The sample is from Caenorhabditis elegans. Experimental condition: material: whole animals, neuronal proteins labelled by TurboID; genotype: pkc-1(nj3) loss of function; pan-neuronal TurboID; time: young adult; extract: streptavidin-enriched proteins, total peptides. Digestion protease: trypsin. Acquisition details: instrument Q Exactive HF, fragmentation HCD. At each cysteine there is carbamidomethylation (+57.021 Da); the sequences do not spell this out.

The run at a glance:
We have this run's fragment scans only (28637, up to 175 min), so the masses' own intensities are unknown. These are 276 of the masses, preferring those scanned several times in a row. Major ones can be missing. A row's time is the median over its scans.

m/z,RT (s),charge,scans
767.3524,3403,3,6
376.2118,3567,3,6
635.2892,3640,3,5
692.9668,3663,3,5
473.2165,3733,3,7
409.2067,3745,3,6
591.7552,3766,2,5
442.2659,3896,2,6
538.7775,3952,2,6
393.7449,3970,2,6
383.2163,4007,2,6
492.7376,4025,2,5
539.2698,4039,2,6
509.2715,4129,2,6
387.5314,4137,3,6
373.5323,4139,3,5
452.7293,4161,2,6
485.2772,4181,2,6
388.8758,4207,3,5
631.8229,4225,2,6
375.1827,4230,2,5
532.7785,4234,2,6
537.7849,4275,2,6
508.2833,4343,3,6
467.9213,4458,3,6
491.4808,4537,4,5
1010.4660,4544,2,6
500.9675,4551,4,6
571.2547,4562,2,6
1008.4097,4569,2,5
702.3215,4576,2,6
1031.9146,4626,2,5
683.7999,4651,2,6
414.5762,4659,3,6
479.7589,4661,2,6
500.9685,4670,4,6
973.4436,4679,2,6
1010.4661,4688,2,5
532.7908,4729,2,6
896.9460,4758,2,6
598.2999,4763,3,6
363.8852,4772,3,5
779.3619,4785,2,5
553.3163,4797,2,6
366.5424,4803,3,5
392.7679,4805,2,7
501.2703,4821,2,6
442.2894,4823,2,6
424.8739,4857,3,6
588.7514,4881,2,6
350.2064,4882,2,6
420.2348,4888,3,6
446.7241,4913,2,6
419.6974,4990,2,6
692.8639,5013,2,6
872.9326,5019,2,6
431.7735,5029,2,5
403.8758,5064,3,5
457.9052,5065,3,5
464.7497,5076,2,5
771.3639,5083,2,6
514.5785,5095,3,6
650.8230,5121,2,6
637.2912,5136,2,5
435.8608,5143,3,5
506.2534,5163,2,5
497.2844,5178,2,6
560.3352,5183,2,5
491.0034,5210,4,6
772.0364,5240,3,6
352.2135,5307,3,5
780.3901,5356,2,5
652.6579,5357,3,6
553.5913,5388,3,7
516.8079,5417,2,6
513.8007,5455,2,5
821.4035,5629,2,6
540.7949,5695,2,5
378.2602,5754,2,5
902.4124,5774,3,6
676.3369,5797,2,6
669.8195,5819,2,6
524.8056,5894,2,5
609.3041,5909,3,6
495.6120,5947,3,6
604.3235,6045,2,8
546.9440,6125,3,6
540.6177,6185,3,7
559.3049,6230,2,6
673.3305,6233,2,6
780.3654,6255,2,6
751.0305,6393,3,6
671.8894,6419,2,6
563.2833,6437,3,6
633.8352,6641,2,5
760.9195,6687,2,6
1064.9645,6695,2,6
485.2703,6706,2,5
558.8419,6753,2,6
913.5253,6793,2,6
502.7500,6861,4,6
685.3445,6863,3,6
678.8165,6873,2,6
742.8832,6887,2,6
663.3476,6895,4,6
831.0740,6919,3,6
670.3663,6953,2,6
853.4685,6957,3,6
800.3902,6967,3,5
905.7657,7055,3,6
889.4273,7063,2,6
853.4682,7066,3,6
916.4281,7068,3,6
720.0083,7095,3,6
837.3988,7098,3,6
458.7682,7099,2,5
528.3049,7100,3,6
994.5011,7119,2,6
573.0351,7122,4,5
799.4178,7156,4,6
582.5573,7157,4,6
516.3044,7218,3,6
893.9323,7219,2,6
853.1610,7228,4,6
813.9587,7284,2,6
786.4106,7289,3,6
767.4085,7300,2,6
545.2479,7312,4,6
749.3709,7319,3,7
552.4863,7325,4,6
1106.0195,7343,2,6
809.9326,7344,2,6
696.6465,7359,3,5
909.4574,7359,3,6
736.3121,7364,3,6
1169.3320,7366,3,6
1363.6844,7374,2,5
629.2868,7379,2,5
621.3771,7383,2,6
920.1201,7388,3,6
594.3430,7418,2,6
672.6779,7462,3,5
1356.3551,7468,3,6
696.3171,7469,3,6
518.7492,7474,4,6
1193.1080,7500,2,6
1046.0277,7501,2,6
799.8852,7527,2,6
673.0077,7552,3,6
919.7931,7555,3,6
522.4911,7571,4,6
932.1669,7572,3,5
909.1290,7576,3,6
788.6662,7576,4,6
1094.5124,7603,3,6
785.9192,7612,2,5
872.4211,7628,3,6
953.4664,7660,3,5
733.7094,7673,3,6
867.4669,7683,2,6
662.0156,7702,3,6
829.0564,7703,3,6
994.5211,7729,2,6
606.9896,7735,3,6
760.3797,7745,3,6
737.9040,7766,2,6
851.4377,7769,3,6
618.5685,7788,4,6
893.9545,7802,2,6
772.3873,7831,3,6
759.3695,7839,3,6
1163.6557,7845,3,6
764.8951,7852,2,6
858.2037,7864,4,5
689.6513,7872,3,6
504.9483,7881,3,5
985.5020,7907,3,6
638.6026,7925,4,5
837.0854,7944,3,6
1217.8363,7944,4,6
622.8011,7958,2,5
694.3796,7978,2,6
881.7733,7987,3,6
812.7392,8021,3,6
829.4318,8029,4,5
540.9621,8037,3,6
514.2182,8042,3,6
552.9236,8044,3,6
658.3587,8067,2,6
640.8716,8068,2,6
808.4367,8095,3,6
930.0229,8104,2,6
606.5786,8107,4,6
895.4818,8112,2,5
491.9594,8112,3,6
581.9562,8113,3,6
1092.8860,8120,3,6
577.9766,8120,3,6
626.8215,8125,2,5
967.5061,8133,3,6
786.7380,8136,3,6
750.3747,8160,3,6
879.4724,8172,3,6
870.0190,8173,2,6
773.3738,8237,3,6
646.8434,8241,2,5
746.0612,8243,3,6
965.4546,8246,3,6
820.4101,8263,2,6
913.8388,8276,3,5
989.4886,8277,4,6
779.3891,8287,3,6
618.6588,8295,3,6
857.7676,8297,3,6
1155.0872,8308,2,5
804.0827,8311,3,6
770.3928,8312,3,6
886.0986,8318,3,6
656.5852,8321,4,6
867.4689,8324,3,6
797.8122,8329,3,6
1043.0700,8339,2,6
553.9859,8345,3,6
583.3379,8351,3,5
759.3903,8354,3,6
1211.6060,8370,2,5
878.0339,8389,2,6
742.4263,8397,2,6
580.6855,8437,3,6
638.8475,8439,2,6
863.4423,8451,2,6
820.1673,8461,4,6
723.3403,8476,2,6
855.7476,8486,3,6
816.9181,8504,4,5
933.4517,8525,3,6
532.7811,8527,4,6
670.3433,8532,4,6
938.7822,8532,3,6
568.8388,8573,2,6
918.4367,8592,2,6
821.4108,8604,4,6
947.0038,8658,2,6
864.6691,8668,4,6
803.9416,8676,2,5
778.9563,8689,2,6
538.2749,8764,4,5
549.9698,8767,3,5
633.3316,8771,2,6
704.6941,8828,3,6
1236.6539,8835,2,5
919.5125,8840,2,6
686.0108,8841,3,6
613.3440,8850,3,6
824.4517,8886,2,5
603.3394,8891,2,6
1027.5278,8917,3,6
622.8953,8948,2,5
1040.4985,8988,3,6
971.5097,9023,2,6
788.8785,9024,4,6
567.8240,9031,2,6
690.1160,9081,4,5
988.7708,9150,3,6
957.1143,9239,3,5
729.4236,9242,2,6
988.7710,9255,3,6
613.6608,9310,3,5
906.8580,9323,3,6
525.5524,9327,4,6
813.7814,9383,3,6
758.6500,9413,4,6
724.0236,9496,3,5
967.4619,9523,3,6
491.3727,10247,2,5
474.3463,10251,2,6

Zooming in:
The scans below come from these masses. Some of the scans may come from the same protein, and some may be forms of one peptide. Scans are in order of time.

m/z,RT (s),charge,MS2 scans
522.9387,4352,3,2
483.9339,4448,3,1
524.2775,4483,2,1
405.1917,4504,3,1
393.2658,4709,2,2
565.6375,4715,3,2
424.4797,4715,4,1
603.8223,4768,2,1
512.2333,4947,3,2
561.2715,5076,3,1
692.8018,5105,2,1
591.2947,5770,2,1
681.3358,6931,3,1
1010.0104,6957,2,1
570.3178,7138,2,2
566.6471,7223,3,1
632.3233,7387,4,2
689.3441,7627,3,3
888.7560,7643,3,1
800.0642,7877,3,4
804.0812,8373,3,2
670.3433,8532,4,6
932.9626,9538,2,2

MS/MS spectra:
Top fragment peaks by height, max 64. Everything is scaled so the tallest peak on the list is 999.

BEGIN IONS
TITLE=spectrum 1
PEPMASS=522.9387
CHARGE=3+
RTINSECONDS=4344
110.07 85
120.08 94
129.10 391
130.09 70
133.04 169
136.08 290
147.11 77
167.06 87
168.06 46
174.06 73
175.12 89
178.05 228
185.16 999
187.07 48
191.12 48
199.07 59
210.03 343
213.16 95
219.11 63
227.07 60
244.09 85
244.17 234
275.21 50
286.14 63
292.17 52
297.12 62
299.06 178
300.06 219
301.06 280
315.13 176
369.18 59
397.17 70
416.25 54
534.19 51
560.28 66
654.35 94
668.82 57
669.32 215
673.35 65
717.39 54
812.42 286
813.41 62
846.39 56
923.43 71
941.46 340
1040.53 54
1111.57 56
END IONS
Peptide: LVQDAVESASEYKK
ID confidence: near certain
Protein: Reticulon-like protein (ret-1, G5EDI2)
Identified fragments: 147.11 -> y1+, 275.21 -> y2+, 654.35 -> y5+, 812.42 -> y7+, 941.46 -> y8+, 1040.53 -> y9+, 1111.57 -> y10+, 213.16 -> b2+, 129.10 -> y1-H2O+, 130.09 -> y1-NH3+, 923.43 -> y8-H2O+, 668.82 -> y12-H2O++, 669.32 -> y12-NH3++, 185.16 -> a2+, 187.07 -> int. DA, 244.09 -> int. QD, 286.14 -> int. DAV, 292.17 -> int. YK, 315.13 -> int. QDA, 136.08 -> imm(Y)

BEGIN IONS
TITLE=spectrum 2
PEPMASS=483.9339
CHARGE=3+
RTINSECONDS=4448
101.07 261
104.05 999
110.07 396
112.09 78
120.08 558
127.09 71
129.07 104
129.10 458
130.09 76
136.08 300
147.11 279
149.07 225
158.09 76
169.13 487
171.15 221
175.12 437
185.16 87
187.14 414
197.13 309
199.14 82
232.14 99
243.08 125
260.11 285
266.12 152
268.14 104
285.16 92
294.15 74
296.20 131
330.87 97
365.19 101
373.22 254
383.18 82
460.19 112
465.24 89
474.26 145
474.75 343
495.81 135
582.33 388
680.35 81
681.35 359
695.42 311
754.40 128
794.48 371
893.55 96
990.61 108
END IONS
Peptide: MQEAPVVIVHQAK
ID confidence: near certain
Protein: Regulator of chromosome condensation (ran-3, Q18211)
Identified fragments: 147.11 -> y1+, 582.33 -> y5+, 695.42 -> y6+, 794.48 -> y7+, 893.55 -> y8+, 990.61 -> y9+, 495.81 -> y9++, 260.11 -> b2+, 460.19 -> b4+, 129.10 -> y1-H2O+, 130.09 -> y1-NH3+, 243.08 -> b2-NH3+, 296.20 -> int. PVV, 101.07 -> imm(Q), 104.05 -> imm(M), 110.07 -> imm(H)

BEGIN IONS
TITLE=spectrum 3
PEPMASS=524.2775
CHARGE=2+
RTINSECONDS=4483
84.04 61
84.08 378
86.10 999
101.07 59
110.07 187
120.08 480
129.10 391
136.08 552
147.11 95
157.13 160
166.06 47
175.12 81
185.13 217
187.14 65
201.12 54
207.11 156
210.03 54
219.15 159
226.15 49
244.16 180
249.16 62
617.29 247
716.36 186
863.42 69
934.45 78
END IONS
Peptide: IAFVSGDNPK
ID confidence: near certain
Protein: 4-coumarate--CoA ligase (acs-14, Q19339)
Identified fragments: 147.11 -> y1+, 244.16 -> y2+, 617.29 -> y6+, 716.36 -> y7+, 863.42 -> y8+, 185.13 -> b2+, 129.10 -> y1-H2O+, 226.15 -> y2-H2O+, 157.13 -> a2+, 84.08 -> imm(K-NH3), 86.10 -> imm(L/I), 120.08 -> imm(F)

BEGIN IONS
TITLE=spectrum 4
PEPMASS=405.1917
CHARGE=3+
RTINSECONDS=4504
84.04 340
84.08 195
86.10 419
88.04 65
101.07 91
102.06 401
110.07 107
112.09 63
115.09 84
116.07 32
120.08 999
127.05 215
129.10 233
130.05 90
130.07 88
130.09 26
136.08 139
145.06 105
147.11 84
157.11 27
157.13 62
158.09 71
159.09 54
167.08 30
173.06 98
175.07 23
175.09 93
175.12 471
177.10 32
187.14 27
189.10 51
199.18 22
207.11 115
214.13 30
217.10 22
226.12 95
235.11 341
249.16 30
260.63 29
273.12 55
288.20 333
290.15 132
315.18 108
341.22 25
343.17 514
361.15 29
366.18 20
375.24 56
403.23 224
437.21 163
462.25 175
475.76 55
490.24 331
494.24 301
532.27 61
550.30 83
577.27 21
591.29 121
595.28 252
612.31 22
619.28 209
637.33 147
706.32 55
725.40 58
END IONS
Peptide: RGEFETGFDR
ID confidence: near certain
Protein: Tr-type G domain-containing protein (erfa-3, O45622)
Identified fragments: 175.12 -> y1+, 290.15 -> y2+, 437.21 -> y3+, 494.24 -> y4+, 595.28 -> y5+, 214.13 -> b2+, 343.17 -> b3+, 490.24 -> b4+, 619.28 -> b5+, 157.11 -> y1-H2O+, 158.09 -> y1-NH3+, 273.12 -> y2-NH3+, 577.27 -> y5-H2O+, 706.32 -> y6-H2O+, 315.18 -> a3+, 462.25 -> a4+, 591.29 -> a5+, 84.04 -> imm(E-H2O), 88.04 -> imm(D), 102.06 -> imm(E), 112.09 -> imm(R-NH3), 120.08 -> imm(F)

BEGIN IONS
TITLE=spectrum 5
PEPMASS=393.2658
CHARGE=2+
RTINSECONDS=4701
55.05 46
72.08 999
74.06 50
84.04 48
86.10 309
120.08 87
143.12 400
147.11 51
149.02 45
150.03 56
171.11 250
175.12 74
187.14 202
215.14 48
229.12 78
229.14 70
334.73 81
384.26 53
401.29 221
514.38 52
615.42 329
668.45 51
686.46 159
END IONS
Peptide: VATIIIR
ID confidence: toss-up
Could also be: VATLILR [toss-up]
Leucine and isoleucine cannot be told apart here.
Protein: T-complex protein 1 subunit theta (cct-8, Q9N358) (or a close relative)
Identified fragments (top candidate): 175.12 -> y1+, 401.29 -> y3+, 514.38 -> y4+, 615.42 -> y5+, 686.46 -> y6+, 171.11 -> b2+, 668.45 -> y6-H2O+, 334.73 -> y6-H2O++, 143.12 -> a2+, 384.26 -> prec-H2O++, 187.14 -> int. TI-CO, 215.14 -> int. TI, 72.08 -> imm(V), 74.06 -> imm(T), 86.10 -> imm(L/I)

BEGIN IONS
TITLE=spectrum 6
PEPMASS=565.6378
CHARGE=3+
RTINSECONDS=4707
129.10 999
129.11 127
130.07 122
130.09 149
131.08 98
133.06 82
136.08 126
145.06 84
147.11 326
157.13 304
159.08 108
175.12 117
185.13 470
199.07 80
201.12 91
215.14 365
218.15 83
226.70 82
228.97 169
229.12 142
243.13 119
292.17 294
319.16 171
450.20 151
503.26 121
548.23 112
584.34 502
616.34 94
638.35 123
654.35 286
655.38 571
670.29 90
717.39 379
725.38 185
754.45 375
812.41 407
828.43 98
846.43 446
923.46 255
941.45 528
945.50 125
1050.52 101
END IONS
Compared with scan 1, the neutral mass is about 128.10 Da heavier. The peaks in common include that scan's y1+, y5+, y7+ and y8+.
Peptide: KLVQDAVESASEYKK
ID confidence: near certain
Protein: Reticulon-like protein (ret-1, G5EDI2)
Identified fragments: 147.11 -> y1+, 654.35 -> y5+, 725.38 -> y6+, 812.41 -> y7+, 941.45 -> y8+, 584.34 -> b5+, 655.38 -> b6+, 754.45 -> b7+, 129.10 -> y1-H2O+, 130.09 -> y1-NH3+, 319.16 -> y5-NH3++, 923.46 -> y8-H2O+, 638.35 -> b6-NH3+, 131.08 -> int. SA-CO, 159.08 -> int. SA, 201.12 -> int. VE-CO, 229.12 -> int. VE, 292.17 -> int. YK, 136.08 -> imm(Y)
Likely also present: IAVETIEQAR, charge 2, m/z 565.32; its peaks: 175.12 -> y1+, 185.13 -> b2+, 503.26 -> y4+, 616.34 -> y5+, 717.39 -> y6+, 846.43 -> y7+, 945.50 -> y8+

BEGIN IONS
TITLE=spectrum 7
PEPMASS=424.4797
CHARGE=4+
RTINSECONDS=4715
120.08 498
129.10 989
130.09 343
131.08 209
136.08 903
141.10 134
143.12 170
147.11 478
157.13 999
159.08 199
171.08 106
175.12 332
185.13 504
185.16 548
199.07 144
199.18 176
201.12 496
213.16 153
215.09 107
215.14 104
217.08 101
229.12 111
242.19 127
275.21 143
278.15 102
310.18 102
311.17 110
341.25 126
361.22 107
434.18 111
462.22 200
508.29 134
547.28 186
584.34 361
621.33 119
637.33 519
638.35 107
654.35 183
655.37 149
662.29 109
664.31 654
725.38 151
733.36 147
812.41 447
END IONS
Same neutral mass as scan 6, in a different charge state and at about the same time. The peaks in common include that scan's b5+, b6+, y1+, y5+, y6+ and y7+.
Peptide: KLVQDAVESASEYKK
ID confidence: near certain
Protein: Reticulon-like protein (ret-1, G5EDI2)
Identified fragments: 147.11 -> y1+, 275.21 -> y2+, 654.35 -> y5+, 725.38 -> y6+, 812.41 -> y7+, 242.19 -> b2+, 341.25 -> b3+, 584.34 -> b5+, 655.37 -> b6+, 129.10 -> y1-H2O+, 130.09 -> y1-NH3+, 462.22 -> y8-H2O++, 547.28 -> y10-H2O++, 638.35 -> b6-NH3+, 136.08 -> imm(Y)

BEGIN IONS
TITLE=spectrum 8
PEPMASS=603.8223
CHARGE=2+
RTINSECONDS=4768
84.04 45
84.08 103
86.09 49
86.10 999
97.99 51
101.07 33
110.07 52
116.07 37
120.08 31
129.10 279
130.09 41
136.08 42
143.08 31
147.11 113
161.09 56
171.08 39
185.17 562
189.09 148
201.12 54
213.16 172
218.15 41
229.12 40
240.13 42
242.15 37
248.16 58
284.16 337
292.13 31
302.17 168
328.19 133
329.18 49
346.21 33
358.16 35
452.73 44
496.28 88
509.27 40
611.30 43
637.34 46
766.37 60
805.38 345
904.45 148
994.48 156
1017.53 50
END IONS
Peptide: LVDIEYQQKA
ID confidence: near certain
Protein: Short/branched chain specific acyl-CoA dehydrogenase, mitochondrial (acdh-3, O44549)
Identified fragments: 218.15 -> y2+, 346.21 -> y3+, 637.34 -> y5+, 766.37 -> y6+, 994.48 -> y8+, 213.16 -> b2+, 328.19 -> b3+, 201.12 -> y2-NH3+, 329.18 -> y3-NH3+, 185.17 -> a2+, 229.12 -> int. DI, 292.13 -> int. YQ, 358.16 -> int. DIE, 84.04 -> imm(E-H2O), 84.08 -> imm(K-NH3), 86.10 -> imm(L/I), 101.07 -> imm(Q), 136.08 -> imm(Y)

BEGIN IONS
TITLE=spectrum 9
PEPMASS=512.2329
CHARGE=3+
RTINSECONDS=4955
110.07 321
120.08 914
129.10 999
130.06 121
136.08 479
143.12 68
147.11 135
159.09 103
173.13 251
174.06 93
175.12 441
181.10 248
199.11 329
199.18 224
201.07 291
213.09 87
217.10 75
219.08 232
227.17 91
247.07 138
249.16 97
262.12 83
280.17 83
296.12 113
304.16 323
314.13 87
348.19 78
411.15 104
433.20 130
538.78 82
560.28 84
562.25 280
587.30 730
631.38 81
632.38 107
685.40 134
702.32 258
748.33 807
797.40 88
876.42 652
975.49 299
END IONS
Peptide: MDDPTVKWEEER
ID confidence: near certain
Protein: Tr-type G domain-containing protein (erfa-3, O45622)
Identified fragments: 175.12 -> y1+, 304.16 -> y2+, 433.20 -> y3+, 562.25 -> y4+, 748.33 -> y5+, 876.42 -> y6+, 975.49 -> y7+, 538.78 -> y8++, 587.30 -> y9++, 702.32 -> y11++, 247.07 -> b2+, 219.08 -> a2+, 181.10 -> int. PT-H2O, 199.11 -> int. PT, 213.09 -> int. DP, 296.12 -> int. DPT-H2O, 314.13 -> int. DPT, 159.09 -> imm(W)

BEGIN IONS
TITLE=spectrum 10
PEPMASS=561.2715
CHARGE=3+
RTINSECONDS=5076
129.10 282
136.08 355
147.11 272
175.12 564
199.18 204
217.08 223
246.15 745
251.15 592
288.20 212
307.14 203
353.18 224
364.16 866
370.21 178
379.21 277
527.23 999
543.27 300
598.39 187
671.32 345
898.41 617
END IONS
Peptide: LHQYEISGNIYGCK
ID confidence: near certain
Protein: Nicalin (nra-2, A5JYX8)
Identified fragments: 147.11 -> y1+, 307.14 -> y2+, 364.16 -> y3+, 527.23 -> y4+, 898.41 -> y8+, 251.15 -> b2+, 379.21 -> b3+, 671.32 -> b5+, 129.10 -> y1-H2O+, 136.08 -> imm(Y)

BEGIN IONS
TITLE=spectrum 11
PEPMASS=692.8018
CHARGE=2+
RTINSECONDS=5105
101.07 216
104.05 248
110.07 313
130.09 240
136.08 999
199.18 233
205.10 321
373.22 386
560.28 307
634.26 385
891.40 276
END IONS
Peptide: GFMASSGIPDCSR
ID confidence: very likely
Protein: Large subunit GTPase 1 homolog (C53H9.2, O01826)
Identified fragments: 634.26 -> y5+, 891.40 -> y8+, 205.10 -> b2+, 104.05 -> imm(M)

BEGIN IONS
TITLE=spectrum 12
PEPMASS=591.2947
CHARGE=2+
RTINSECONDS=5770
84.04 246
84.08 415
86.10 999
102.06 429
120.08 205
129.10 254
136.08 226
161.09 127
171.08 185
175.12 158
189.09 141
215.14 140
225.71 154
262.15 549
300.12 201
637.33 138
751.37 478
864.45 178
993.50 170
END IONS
Peptide: TSEINFLDSR
ID confidence: near certain
Protein: Putative thiosulfate sulfurtransferase mpst-1 (mpst-1, O17730)
Identified fragments: 175.12 -> y1+, 262.15 -> y2+, 637.33 -> y5+, 751.37 -> y6+, 864.45 -> y7+, 993.50 -> y8+, 189.09 -> b2+, 171.08 -> b2-H2O+, 300.12 -> b3-H2O+, 161.09 -> a2+, 84.04 -> imm(E-H2O), 86.10 -> imm(L/I), 102.06 -> imm(E), 120.08 -> imm(F)

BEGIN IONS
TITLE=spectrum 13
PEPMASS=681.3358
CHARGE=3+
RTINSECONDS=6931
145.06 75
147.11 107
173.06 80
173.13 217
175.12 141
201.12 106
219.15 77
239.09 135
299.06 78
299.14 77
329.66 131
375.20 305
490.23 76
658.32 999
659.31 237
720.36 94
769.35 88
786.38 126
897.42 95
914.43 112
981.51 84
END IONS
Peptide: LSLGYAYVNFQQPADAER
ID confidence: very likely
Protein: Polyadenylate-binding protein (pab-1, Q9U302)
Identified fragments: 175.12 -> y1+, 375.20 -> y3+, 490.23 -> y4+, 658.32 -> y6+, 329.66 -> y6++, 786.38 -> y7+, 914.43 -> y8+, 201.12 -> b2+, 981.51 -> b9+, 769.35 -> y7-NH3+, 173.13 -> a2+

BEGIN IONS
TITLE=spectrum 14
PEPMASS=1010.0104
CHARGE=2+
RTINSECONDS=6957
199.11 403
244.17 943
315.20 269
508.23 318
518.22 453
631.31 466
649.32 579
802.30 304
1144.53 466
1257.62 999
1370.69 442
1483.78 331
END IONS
Peptide: TPSSYIILEDEDLEVAPK
ID confidence: very likely
Protein: ABC-type antigen peptide transporter (haf-4, Q9TZD9)
Identified fragments: 244.17 -> y2+, 315.20 -> y3+, 1144.53 -> y10+, 1257.62 -> y11+, 1370.69 -> y12+, 1483.78 -> y13+, 199.11 -> b2+, 649.32 -> b6+, 518.22 -> b5-H2O+, 631.31 -> b6-H2O+

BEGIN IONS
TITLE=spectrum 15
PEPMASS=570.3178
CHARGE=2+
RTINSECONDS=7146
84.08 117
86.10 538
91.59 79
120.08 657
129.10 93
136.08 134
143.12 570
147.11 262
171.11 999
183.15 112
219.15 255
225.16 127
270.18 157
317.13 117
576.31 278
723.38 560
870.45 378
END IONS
Peptide: VAVFFGGMAIK
ID confidence: near certain
Protein: Spliceosome RNA helicase DDX39B homolog (hel-1, Q18212)
Identified fragments: 147.11 -> y1+, 576.31 -> y6+, 723.38 -> y7+, 870.45 -> y8+, 171.11 -> b2+, 270.18 -> b3+, 129.10 -> y1-H2O+, 143.12 -> a2+, 317.13 -> int. GGMA, 84.08 -> imm(K-NH3), 86.10 -> imm(L/I), 120.08 -> imm(F)

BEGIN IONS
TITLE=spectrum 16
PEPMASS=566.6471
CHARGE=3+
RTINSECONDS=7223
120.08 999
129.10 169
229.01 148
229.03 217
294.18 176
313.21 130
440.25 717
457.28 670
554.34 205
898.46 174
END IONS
Peptide: KTLNPVFNETFIFK
ID confidence: very likely
Protein: Synaptotagmin-1 (snt-1, P34693)
Identified fragments: 294.18 -> y2+, 898.46 -> y7+, 457.28 -> b4+, 554.34 -> b5+, 129.10 -> y1-H2O+, 440.25 -> b4-NH3+, 120.08 -> imm(F)

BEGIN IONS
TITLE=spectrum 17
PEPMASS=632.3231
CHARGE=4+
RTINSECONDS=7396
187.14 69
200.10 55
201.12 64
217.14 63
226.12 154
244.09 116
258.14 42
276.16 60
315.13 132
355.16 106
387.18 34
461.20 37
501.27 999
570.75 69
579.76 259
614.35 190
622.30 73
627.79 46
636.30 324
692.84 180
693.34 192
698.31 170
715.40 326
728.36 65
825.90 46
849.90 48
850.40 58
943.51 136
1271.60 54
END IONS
Peptide: KTDSEHPFSEILAQDLTLPQEK
ID confidence: near certain
Protein: Reticulon-like protein (ret-1, G5EDI2)
Identified fragments: 276.16 -> y2+, 501.27 -> y4+, 614.35 -> y5+, 715.40 -> y6+, 943.51 -> y8+, 698.31 -> b6+, 579.76 -> b10++, 1271.60 -> b11+, 636.30 -> b11++, 692.84 -> b12++, 728.36 -> b13++, 849.90 -> b15++, 258.14 -> y2-H2O+, 387.18 -> y3-NH3+, 570.75 -> b10-H2O++, 627.79 -> b11-NH3++, 200.10 -> int. AQ, 226.12 -> int. PQ, 244.09 -> int. QD, 315.13 -> int. AQD, 355.16 -> int. PQE, 461.20 -> int. PFSE, 693.34 -> b12++ 13C, 850.40 -> b15++ 13C

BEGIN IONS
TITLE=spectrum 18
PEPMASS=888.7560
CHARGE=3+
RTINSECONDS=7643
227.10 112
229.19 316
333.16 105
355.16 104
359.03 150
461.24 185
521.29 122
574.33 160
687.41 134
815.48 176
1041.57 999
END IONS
Peptide: FANFAEIENEAGNSEPEQLLNTAR
ID confidence: very likely
Protein: Conserved Edge Expressed protein (cee-1, Q19824)
Identified fragments: 461.24 -> y4+, 574.33 -> y5+, 687.41 -> y6+, 815.48 -> y7+, 1041.57 -> y9+, 521.29 -> y9++, 333.16 -> b3+, 227.10 -> int. EP, 355.16 -> int. PEQ

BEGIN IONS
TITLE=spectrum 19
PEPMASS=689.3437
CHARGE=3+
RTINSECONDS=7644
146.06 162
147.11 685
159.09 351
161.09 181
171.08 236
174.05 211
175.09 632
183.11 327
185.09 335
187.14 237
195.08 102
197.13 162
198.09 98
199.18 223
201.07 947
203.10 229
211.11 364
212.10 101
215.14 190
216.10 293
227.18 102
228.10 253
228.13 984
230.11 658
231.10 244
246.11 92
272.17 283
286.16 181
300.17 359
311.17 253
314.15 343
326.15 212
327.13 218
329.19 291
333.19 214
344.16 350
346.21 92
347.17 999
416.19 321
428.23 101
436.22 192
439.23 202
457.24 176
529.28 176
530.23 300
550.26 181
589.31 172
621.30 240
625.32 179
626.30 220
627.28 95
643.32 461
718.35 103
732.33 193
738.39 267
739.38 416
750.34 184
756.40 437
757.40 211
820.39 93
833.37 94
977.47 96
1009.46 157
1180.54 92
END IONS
Peptide: no confident match

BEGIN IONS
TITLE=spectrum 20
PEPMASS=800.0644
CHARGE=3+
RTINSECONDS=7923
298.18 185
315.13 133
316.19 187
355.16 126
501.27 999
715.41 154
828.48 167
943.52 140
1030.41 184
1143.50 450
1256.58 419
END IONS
Against scan 17, this peptide measures about 128.09 Da lighter. Shared peaks include scan 17's y4+, y6+ and y8+. Shifted by that mass: scan 17's b11+ to 1143.50 (b10+ here).
Peptide: TDSEHPFSEILAQDLTLPQEK
ID confidence: very likely
Protein: Reticulon-like protein (ret-1, G5EDI2)
Identified fragments: 501.27 -> y4+, 715.41 -> y6+, 828.48 -> y7+, 943.52 -> y8+, 1030.41 -> b9+, 1143.50 -> b10+, 1256.58 -> b11+, 315.13 -> int. AQD, 355.16 -> int. PQE

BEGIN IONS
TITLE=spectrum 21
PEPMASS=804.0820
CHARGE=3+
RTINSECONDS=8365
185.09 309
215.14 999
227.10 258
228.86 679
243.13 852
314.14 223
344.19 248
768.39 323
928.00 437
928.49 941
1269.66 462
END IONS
Peptide: LESPEPFVLEPFKEYPYLGR
ID confidence: toss-up
Protein: Tr-type G domain-containing protein (erfa-3, O45622), if the peptide is right
Identified fragments: 768.39 -> y6+, 1269.66 -> y10+, 928.00 -> y15++, 243.13 -> b2+, 215.14 -> a2+, 185.09 -> int. SP, 227.10 -> int. PE, 344.19 -> int. PFV, 928.49 -> y15++ 13C

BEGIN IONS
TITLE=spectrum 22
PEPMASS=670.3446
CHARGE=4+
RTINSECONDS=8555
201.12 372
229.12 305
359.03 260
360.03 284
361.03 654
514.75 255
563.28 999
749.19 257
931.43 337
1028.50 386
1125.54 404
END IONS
Peptide: IDLGAVIEEWKDIAPPPDDKEAEK
ID confidence: toss-up
Protein: Synaptotagmin-1 (snt-1, P34693), if the peptide is right
Identified fragments: 931.43 -> y8+, 1028.50 -> y9+, 514.75 -> y9++, 1125.54 -> y10+, 563.28 -> y10++, 229.12 -> b2+, 201.12 -> a2+

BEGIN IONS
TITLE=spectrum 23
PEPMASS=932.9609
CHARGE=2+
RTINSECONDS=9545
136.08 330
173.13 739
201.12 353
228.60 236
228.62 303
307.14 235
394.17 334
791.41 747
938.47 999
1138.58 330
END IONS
Peptide: SIYDTFSLFGNILSCK
ID confidence: very likely
Protein: Polyadenylate-binding protein (pab-1, Q9U302)
Identified fragments: 307.14 -> y2+, 394.17 -> y3+, 791.41 -> y7+, 938.47 -> y8+, 1138.58 -> y10+, 201.12 -> b2+, 173.13 -> a2+, 136.08 -> imm(Y)

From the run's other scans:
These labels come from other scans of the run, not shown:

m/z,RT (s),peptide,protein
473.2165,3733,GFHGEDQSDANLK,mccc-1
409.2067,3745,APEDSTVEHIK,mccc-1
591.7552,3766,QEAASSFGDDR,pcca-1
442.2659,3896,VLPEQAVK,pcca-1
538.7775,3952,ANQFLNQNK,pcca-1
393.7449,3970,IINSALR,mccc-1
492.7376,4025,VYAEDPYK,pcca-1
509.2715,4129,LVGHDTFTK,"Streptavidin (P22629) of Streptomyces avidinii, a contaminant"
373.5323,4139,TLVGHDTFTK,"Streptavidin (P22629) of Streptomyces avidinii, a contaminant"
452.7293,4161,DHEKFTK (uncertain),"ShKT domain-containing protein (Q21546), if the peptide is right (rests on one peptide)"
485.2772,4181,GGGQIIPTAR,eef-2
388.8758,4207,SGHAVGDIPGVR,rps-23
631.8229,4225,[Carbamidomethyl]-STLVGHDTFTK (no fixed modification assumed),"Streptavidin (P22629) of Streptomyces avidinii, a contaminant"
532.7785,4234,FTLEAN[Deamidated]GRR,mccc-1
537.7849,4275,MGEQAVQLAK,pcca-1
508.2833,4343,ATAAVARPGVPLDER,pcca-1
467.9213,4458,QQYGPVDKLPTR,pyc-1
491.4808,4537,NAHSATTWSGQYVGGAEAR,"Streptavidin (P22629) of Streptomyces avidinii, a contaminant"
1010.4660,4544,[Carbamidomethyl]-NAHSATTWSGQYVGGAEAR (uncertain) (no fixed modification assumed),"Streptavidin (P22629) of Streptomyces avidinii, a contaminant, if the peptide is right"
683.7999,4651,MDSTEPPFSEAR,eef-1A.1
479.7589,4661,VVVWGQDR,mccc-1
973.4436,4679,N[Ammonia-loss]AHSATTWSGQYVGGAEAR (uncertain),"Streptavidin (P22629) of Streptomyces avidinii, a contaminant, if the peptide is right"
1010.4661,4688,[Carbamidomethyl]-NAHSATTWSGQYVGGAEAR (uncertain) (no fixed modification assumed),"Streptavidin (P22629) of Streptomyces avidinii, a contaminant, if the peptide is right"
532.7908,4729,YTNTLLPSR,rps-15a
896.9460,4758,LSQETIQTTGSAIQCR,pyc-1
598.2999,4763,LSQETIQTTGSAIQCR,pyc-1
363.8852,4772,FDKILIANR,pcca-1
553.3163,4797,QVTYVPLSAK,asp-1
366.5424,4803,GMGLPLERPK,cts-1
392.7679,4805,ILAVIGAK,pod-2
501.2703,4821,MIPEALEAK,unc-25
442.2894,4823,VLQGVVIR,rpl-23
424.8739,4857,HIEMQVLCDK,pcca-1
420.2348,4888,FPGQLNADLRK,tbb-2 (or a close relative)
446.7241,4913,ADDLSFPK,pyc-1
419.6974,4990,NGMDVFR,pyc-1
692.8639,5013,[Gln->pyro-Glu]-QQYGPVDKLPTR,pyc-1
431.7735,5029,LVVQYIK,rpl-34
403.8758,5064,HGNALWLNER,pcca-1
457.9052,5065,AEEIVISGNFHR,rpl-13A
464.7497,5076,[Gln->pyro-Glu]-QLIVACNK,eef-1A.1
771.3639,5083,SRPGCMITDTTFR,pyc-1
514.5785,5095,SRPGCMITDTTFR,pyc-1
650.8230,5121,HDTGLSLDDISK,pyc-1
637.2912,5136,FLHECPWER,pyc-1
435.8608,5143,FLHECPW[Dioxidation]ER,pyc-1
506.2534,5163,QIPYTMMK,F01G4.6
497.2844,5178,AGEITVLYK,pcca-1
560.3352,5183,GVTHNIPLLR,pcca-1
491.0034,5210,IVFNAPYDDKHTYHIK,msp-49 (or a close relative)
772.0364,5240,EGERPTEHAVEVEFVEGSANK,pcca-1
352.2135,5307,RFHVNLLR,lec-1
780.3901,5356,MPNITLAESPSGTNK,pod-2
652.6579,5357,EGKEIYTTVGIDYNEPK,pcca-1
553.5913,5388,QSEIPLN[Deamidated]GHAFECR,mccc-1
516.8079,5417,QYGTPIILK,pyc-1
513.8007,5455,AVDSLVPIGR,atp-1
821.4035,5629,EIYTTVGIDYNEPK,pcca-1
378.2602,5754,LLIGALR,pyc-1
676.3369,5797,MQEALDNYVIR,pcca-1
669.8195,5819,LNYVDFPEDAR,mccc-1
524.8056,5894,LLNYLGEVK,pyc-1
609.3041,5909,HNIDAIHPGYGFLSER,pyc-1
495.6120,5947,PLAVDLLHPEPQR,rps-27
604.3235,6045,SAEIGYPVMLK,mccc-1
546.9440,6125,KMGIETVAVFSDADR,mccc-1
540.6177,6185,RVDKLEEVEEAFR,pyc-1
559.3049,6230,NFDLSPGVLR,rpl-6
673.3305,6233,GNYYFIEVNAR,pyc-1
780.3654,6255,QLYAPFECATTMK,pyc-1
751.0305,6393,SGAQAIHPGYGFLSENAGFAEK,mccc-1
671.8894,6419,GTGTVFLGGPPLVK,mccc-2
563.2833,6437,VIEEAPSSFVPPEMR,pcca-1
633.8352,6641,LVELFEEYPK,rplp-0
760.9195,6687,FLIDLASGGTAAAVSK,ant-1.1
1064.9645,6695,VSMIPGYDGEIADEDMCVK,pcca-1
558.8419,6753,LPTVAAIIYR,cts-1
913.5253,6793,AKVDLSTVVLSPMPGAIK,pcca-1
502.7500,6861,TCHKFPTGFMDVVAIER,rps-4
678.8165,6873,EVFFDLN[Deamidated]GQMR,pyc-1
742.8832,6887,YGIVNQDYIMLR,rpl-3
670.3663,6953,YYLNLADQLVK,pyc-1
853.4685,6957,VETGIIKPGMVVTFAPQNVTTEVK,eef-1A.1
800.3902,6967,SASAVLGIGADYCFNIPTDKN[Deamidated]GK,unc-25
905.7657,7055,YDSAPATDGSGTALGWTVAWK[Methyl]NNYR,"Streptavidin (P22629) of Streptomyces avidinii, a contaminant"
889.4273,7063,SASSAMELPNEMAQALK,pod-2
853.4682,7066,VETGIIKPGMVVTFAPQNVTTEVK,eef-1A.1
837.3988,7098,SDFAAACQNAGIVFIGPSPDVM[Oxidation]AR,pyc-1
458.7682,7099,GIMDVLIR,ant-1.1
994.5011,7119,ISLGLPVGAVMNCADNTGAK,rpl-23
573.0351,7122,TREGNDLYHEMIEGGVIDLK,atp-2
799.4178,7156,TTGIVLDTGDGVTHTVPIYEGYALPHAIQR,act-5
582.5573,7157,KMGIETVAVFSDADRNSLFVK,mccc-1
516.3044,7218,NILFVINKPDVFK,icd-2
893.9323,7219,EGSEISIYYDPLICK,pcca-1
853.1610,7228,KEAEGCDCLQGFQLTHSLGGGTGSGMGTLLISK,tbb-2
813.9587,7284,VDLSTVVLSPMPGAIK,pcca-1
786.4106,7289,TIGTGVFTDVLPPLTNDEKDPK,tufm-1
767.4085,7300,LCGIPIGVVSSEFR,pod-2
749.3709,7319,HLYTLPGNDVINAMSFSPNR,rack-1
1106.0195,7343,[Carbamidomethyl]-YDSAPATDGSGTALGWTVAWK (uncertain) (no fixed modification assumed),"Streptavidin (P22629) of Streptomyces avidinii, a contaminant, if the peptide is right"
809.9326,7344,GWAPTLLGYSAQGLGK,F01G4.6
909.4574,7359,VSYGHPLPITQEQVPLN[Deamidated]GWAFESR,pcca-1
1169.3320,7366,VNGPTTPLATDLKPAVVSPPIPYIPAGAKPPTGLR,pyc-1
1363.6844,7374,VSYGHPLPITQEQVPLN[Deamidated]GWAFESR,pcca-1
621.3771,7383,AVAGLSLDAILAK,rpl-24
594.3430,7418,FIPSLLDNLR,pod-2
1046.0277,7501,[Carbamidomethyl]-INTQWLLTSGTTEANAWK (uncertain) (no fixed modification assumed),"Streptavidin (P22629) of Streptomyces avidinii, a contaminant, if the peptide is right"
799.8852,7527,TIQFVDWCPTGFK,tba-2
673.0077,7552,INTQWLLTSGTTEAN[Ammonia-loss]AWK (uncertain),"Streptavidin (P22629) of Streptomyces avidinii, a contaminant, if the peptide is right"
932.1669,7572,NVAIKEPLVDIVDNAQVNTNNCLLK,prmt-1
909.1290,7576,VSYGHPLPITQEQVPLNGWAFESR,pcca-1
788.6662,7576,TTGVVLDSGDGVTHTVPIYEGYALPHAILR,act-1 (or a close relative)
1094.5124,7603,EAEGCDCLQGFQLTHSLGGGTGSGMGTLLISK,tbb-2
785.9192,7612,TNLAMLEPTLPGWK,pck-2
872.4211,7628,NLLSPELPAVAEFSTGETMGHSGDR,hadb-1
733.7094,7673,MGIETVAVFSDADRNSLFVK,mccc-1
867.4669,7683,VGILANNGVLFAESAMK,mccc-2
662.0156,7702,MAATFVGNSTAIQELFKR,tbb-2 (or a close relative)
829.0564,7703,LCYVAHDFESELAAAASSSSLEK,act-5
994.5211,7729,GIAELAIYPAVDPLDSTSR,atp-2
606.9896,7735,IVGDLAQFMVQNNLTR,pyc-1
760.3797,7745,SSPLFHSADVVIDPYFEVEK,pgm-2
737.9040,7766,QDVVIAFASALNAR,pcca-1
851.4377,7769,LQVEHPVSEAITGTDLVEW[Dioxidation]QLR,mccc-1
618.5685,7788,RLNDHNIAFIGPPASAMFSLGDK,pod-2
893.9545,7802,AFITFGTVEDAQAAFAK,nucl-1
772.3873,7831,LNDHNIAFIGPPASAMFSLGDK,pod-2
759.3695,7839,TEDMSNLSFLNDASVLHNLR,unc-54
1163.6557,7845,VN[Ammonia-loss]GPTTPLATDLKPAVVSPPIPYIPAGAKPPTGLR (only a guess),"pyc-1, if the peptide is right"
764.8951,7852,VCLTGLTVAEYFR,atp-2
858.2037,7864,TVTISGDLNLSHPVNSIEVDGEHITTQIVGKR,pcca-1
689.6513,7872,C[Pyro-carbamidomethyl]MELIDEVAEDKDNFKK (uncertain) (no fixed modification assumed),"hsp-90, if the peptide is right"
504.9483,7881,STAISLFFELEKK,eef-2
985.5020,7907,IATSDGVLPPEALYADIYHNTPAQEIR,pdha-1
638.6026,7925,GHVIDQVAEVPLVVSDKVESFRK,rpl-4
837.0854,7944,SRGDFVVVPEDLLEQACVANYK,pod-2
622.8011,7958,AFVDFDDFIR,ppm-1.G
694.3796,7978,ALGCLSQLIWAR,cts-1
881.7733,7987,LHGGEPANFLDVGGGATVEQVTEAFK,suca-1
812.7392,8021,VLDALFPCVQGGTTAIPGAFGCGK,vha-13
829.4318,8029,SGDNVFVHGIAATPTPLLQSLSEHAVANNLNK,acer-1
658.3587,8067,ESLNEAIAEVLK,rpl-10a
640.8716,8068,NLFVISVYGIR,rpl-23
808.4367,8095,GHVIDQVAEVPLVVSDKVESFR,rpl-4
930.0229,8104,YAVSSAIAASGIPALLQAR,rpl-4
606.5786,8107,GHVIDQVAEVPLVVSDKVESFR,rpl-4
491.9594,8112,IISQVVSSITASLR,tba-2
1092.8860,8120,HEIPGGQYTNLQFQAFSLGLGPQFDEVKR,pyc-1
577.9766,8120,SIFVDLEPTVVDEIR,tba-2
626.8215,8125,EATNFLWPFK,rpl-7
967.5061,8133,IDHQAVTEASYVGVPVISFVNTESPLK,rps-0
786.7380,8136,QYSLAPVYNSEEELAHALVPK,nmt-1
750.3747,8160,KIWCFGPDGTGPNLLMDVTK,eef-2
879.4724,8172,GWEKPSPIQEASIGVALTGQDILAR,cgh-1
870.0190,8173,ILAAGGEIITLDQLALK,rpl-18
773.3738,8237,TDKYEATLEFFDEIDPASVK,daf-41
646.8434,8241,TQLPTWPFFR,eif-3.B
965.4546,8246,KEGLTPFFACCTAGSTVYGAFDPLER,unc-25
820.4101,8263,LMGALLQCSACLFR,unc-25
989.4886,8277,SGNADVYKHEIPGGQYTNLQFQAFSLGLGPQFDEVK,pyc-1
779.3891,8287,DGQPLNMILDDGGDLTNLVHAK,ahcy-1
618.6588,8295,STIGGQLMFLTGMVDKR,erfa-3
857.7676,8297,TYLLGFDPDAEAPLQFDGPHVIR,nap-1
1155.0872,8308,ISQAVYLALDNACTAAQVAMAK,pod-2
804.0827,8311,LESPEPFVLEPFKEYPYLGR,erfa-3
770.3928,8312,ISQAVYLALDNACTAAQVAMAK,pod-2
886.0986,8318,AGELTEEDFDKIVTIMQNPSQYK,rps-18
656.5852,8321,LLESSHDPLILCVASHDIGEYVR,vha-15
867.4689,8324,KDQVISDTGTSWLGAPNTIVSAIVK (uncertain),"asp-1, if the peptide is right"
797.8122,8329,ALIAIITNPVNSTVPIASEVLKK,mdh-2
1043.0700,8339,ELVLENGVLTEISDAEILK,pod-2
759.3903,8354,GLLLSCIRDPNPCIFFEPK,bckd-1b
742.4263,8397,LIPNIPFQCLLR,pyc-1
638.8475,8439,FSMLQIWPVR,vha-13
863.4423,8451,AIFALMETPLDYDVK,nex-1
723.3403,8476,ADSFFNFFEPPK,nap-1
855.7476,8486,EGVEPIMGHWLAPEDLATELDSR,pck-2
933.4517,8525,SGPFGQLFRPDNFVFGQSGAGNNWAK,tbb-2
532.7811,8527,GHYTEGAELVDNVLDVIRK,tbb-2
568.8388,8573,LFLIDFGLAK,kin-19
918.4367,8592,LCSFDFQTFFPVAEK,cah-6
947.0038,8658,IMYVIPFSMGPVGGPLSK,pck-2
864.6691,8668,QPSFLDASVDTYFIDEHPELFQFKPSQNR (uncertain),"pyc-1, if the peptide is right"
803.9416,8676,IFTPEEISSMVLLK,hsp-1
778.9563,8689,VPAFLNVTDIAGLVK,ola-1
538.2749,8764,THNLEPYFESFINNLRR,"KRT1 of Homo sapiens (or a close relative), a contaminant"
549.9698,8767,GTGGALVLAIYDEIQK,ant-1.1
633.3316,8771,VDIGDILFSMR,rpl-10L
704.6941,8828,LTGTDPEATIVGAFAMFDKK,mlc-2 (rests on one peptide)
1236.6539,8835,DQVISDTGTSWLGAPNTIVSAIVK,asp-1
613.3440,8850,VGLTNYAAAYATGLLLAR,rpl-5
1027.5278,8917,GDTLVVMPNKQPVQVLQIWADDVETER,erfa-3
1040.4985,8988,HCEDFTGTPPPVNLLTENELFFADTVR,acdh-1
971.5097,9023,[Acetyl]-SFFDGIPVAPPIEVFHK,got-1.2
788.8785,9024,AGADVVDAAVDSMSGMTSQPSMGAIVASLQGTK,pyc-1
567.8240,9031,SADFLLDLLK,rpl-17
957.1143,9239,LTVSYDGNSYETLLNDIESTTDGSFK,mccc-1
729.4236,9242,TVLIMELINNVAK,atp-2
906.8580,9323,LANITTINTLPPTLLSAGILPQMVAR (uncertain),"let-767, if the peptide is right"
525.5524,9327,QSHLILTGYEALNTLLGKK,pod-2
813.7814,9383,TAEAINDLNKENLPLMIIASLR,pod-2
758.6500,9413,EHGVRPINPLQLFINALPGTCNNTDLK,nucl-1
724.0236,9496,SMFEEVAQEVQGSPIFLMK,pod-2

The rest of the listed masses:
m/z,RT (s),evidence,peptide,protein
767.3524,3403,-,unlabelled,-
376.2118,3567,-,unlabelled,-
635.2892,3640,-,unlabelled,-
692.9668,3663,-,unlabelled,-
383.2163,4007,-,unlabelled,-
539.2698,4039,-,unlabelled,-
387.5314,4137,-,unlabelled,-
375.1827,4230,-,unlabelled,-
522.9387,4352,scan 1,LVQDAVESASEYKK,ret-1
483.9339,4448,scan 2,MQEAPVVIVHQAK,ran-3
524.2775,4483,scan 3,IAFVSGDNPK,acs-14
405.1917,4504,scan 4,RGEFETGFDR,erfa-3
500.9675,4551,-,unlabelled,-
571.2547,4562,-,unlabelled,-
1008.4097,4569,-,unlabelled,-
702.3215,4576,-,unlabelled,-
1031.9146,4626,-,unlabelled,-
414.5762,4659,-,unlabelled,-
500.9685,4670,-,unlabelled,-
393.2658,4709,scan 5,VATIIIR (I or L uncertain),cct-8 (or a close relative)
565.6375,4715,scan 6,KLVQDAVESASEYKK,ret-1
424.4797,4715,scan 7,KLVQDAVESASEYKK,ret-1
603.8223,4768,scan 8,LVDIEYQQKA,acdh-3
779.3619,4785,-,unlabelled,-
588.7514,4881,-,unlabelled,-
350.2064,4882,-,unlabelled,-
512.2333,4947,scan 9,MDDPTVKWEEER,erfa-3
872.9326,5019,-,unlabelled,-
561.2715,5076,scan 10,LHQYEISGNIYGCK,nra-2
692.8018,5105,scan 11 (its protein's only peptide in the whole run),GFMASSGIPDCSR,C53H9.2 (rests on one peptide)
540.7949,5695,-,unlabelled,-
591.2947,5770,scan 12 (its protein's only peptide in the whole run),TSEINFLDSR,mpst-1 (rests on one peptide)
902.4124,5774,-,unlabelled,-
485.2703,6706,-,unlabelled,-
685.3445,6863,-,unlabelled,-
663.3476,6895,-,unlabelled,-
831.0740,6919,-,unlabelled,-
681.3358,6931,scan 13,LSLGYAYVNFQQPADAER,pab-1
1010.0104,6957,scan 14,TPSSYIILEDEDLEVAPK,haf-4
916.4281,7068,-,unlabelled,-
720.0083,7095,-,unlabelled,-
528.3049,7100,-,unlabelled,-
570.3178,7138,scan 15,VAVFFGGMAIK,hel-1
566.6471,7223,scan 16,KTLNPVFNETFIFK,snt-1
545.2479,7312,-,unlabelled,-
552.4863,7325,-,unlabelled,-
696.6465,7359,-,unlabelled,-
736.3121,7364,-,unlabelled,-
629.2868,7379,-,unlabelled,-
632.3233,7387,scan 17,KTDSEHPFSEILAQDLTLPQEK,ret-1
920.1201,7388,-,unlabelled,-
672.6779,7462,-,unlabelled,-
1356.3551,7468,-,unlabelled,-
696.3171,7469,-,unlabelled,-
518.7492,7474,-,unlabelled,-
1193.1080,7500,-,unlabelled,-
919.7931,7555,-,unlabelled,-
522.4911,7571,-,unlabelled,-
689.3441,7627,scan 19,unlabelled,-
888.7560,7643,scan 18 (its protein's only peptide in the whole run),FANFAEIENEAGNSEPEQLLNTAR,cee-1 (rests on one peptide)
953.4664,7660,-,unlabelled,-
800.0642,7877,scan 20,TDSEHPFSEILAQDLTLPQEK,ret-1
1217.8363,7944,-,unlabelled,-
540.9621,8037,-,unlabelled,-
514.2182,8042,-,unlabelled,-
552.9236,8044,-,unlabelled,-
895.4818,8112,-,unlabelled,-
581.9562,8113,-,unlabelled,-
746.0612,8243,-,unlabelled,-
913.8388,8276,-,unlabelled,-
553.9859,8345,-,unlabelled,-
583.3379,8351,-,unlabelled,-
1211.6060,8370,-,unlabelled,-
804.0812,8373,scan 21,LESPEPFVLEPFKEYPYLGR (uncertain),"erfa-3, if the peptide is right"
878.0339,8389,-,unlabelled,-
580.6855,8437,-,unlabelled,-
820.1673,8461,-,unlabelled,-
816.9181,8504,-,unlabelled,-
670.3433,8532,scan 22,IDLGAVIEEWKDIAPPPDDKEAEK (uncertain),"snt-1, if the peptide is right"
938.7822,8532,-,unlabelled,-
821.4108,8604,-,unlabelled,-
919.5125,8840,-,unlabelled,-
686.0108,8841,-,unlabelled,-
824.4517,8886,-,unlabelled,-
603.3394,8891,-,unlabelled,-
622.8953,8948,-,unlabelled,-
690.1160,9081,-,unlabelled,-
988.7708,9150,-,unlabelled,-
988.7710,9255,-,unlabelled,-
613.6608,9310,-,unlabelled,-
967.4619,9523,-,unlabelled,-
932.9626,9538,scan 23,SIYDTFSLFGNILSCK,pab-1
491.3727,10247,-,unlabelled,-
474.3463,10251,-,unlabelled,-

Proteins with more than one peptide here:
- Scans 1, 6, 7, 17 and 20: 4 peptides of Reticulon-like protein (ret-1, G5EDI2). These scans cover residues 2839-2853 and 3169-3190 of its 3303 residues.
- Scans 4 and 9: 2 peptides of Tr-type G domain-containing protein (erfa-3, O45622). These scans cover residues 222-231 and 257-268 of its 532 residues. Scan 21 may belong here too.
- Scans 13 and 23: 2 peptides of Polyadenylate-binding protein (pab-1, Q9U302). These scans cover residues 71-88 and 135-150 of its 646 residues.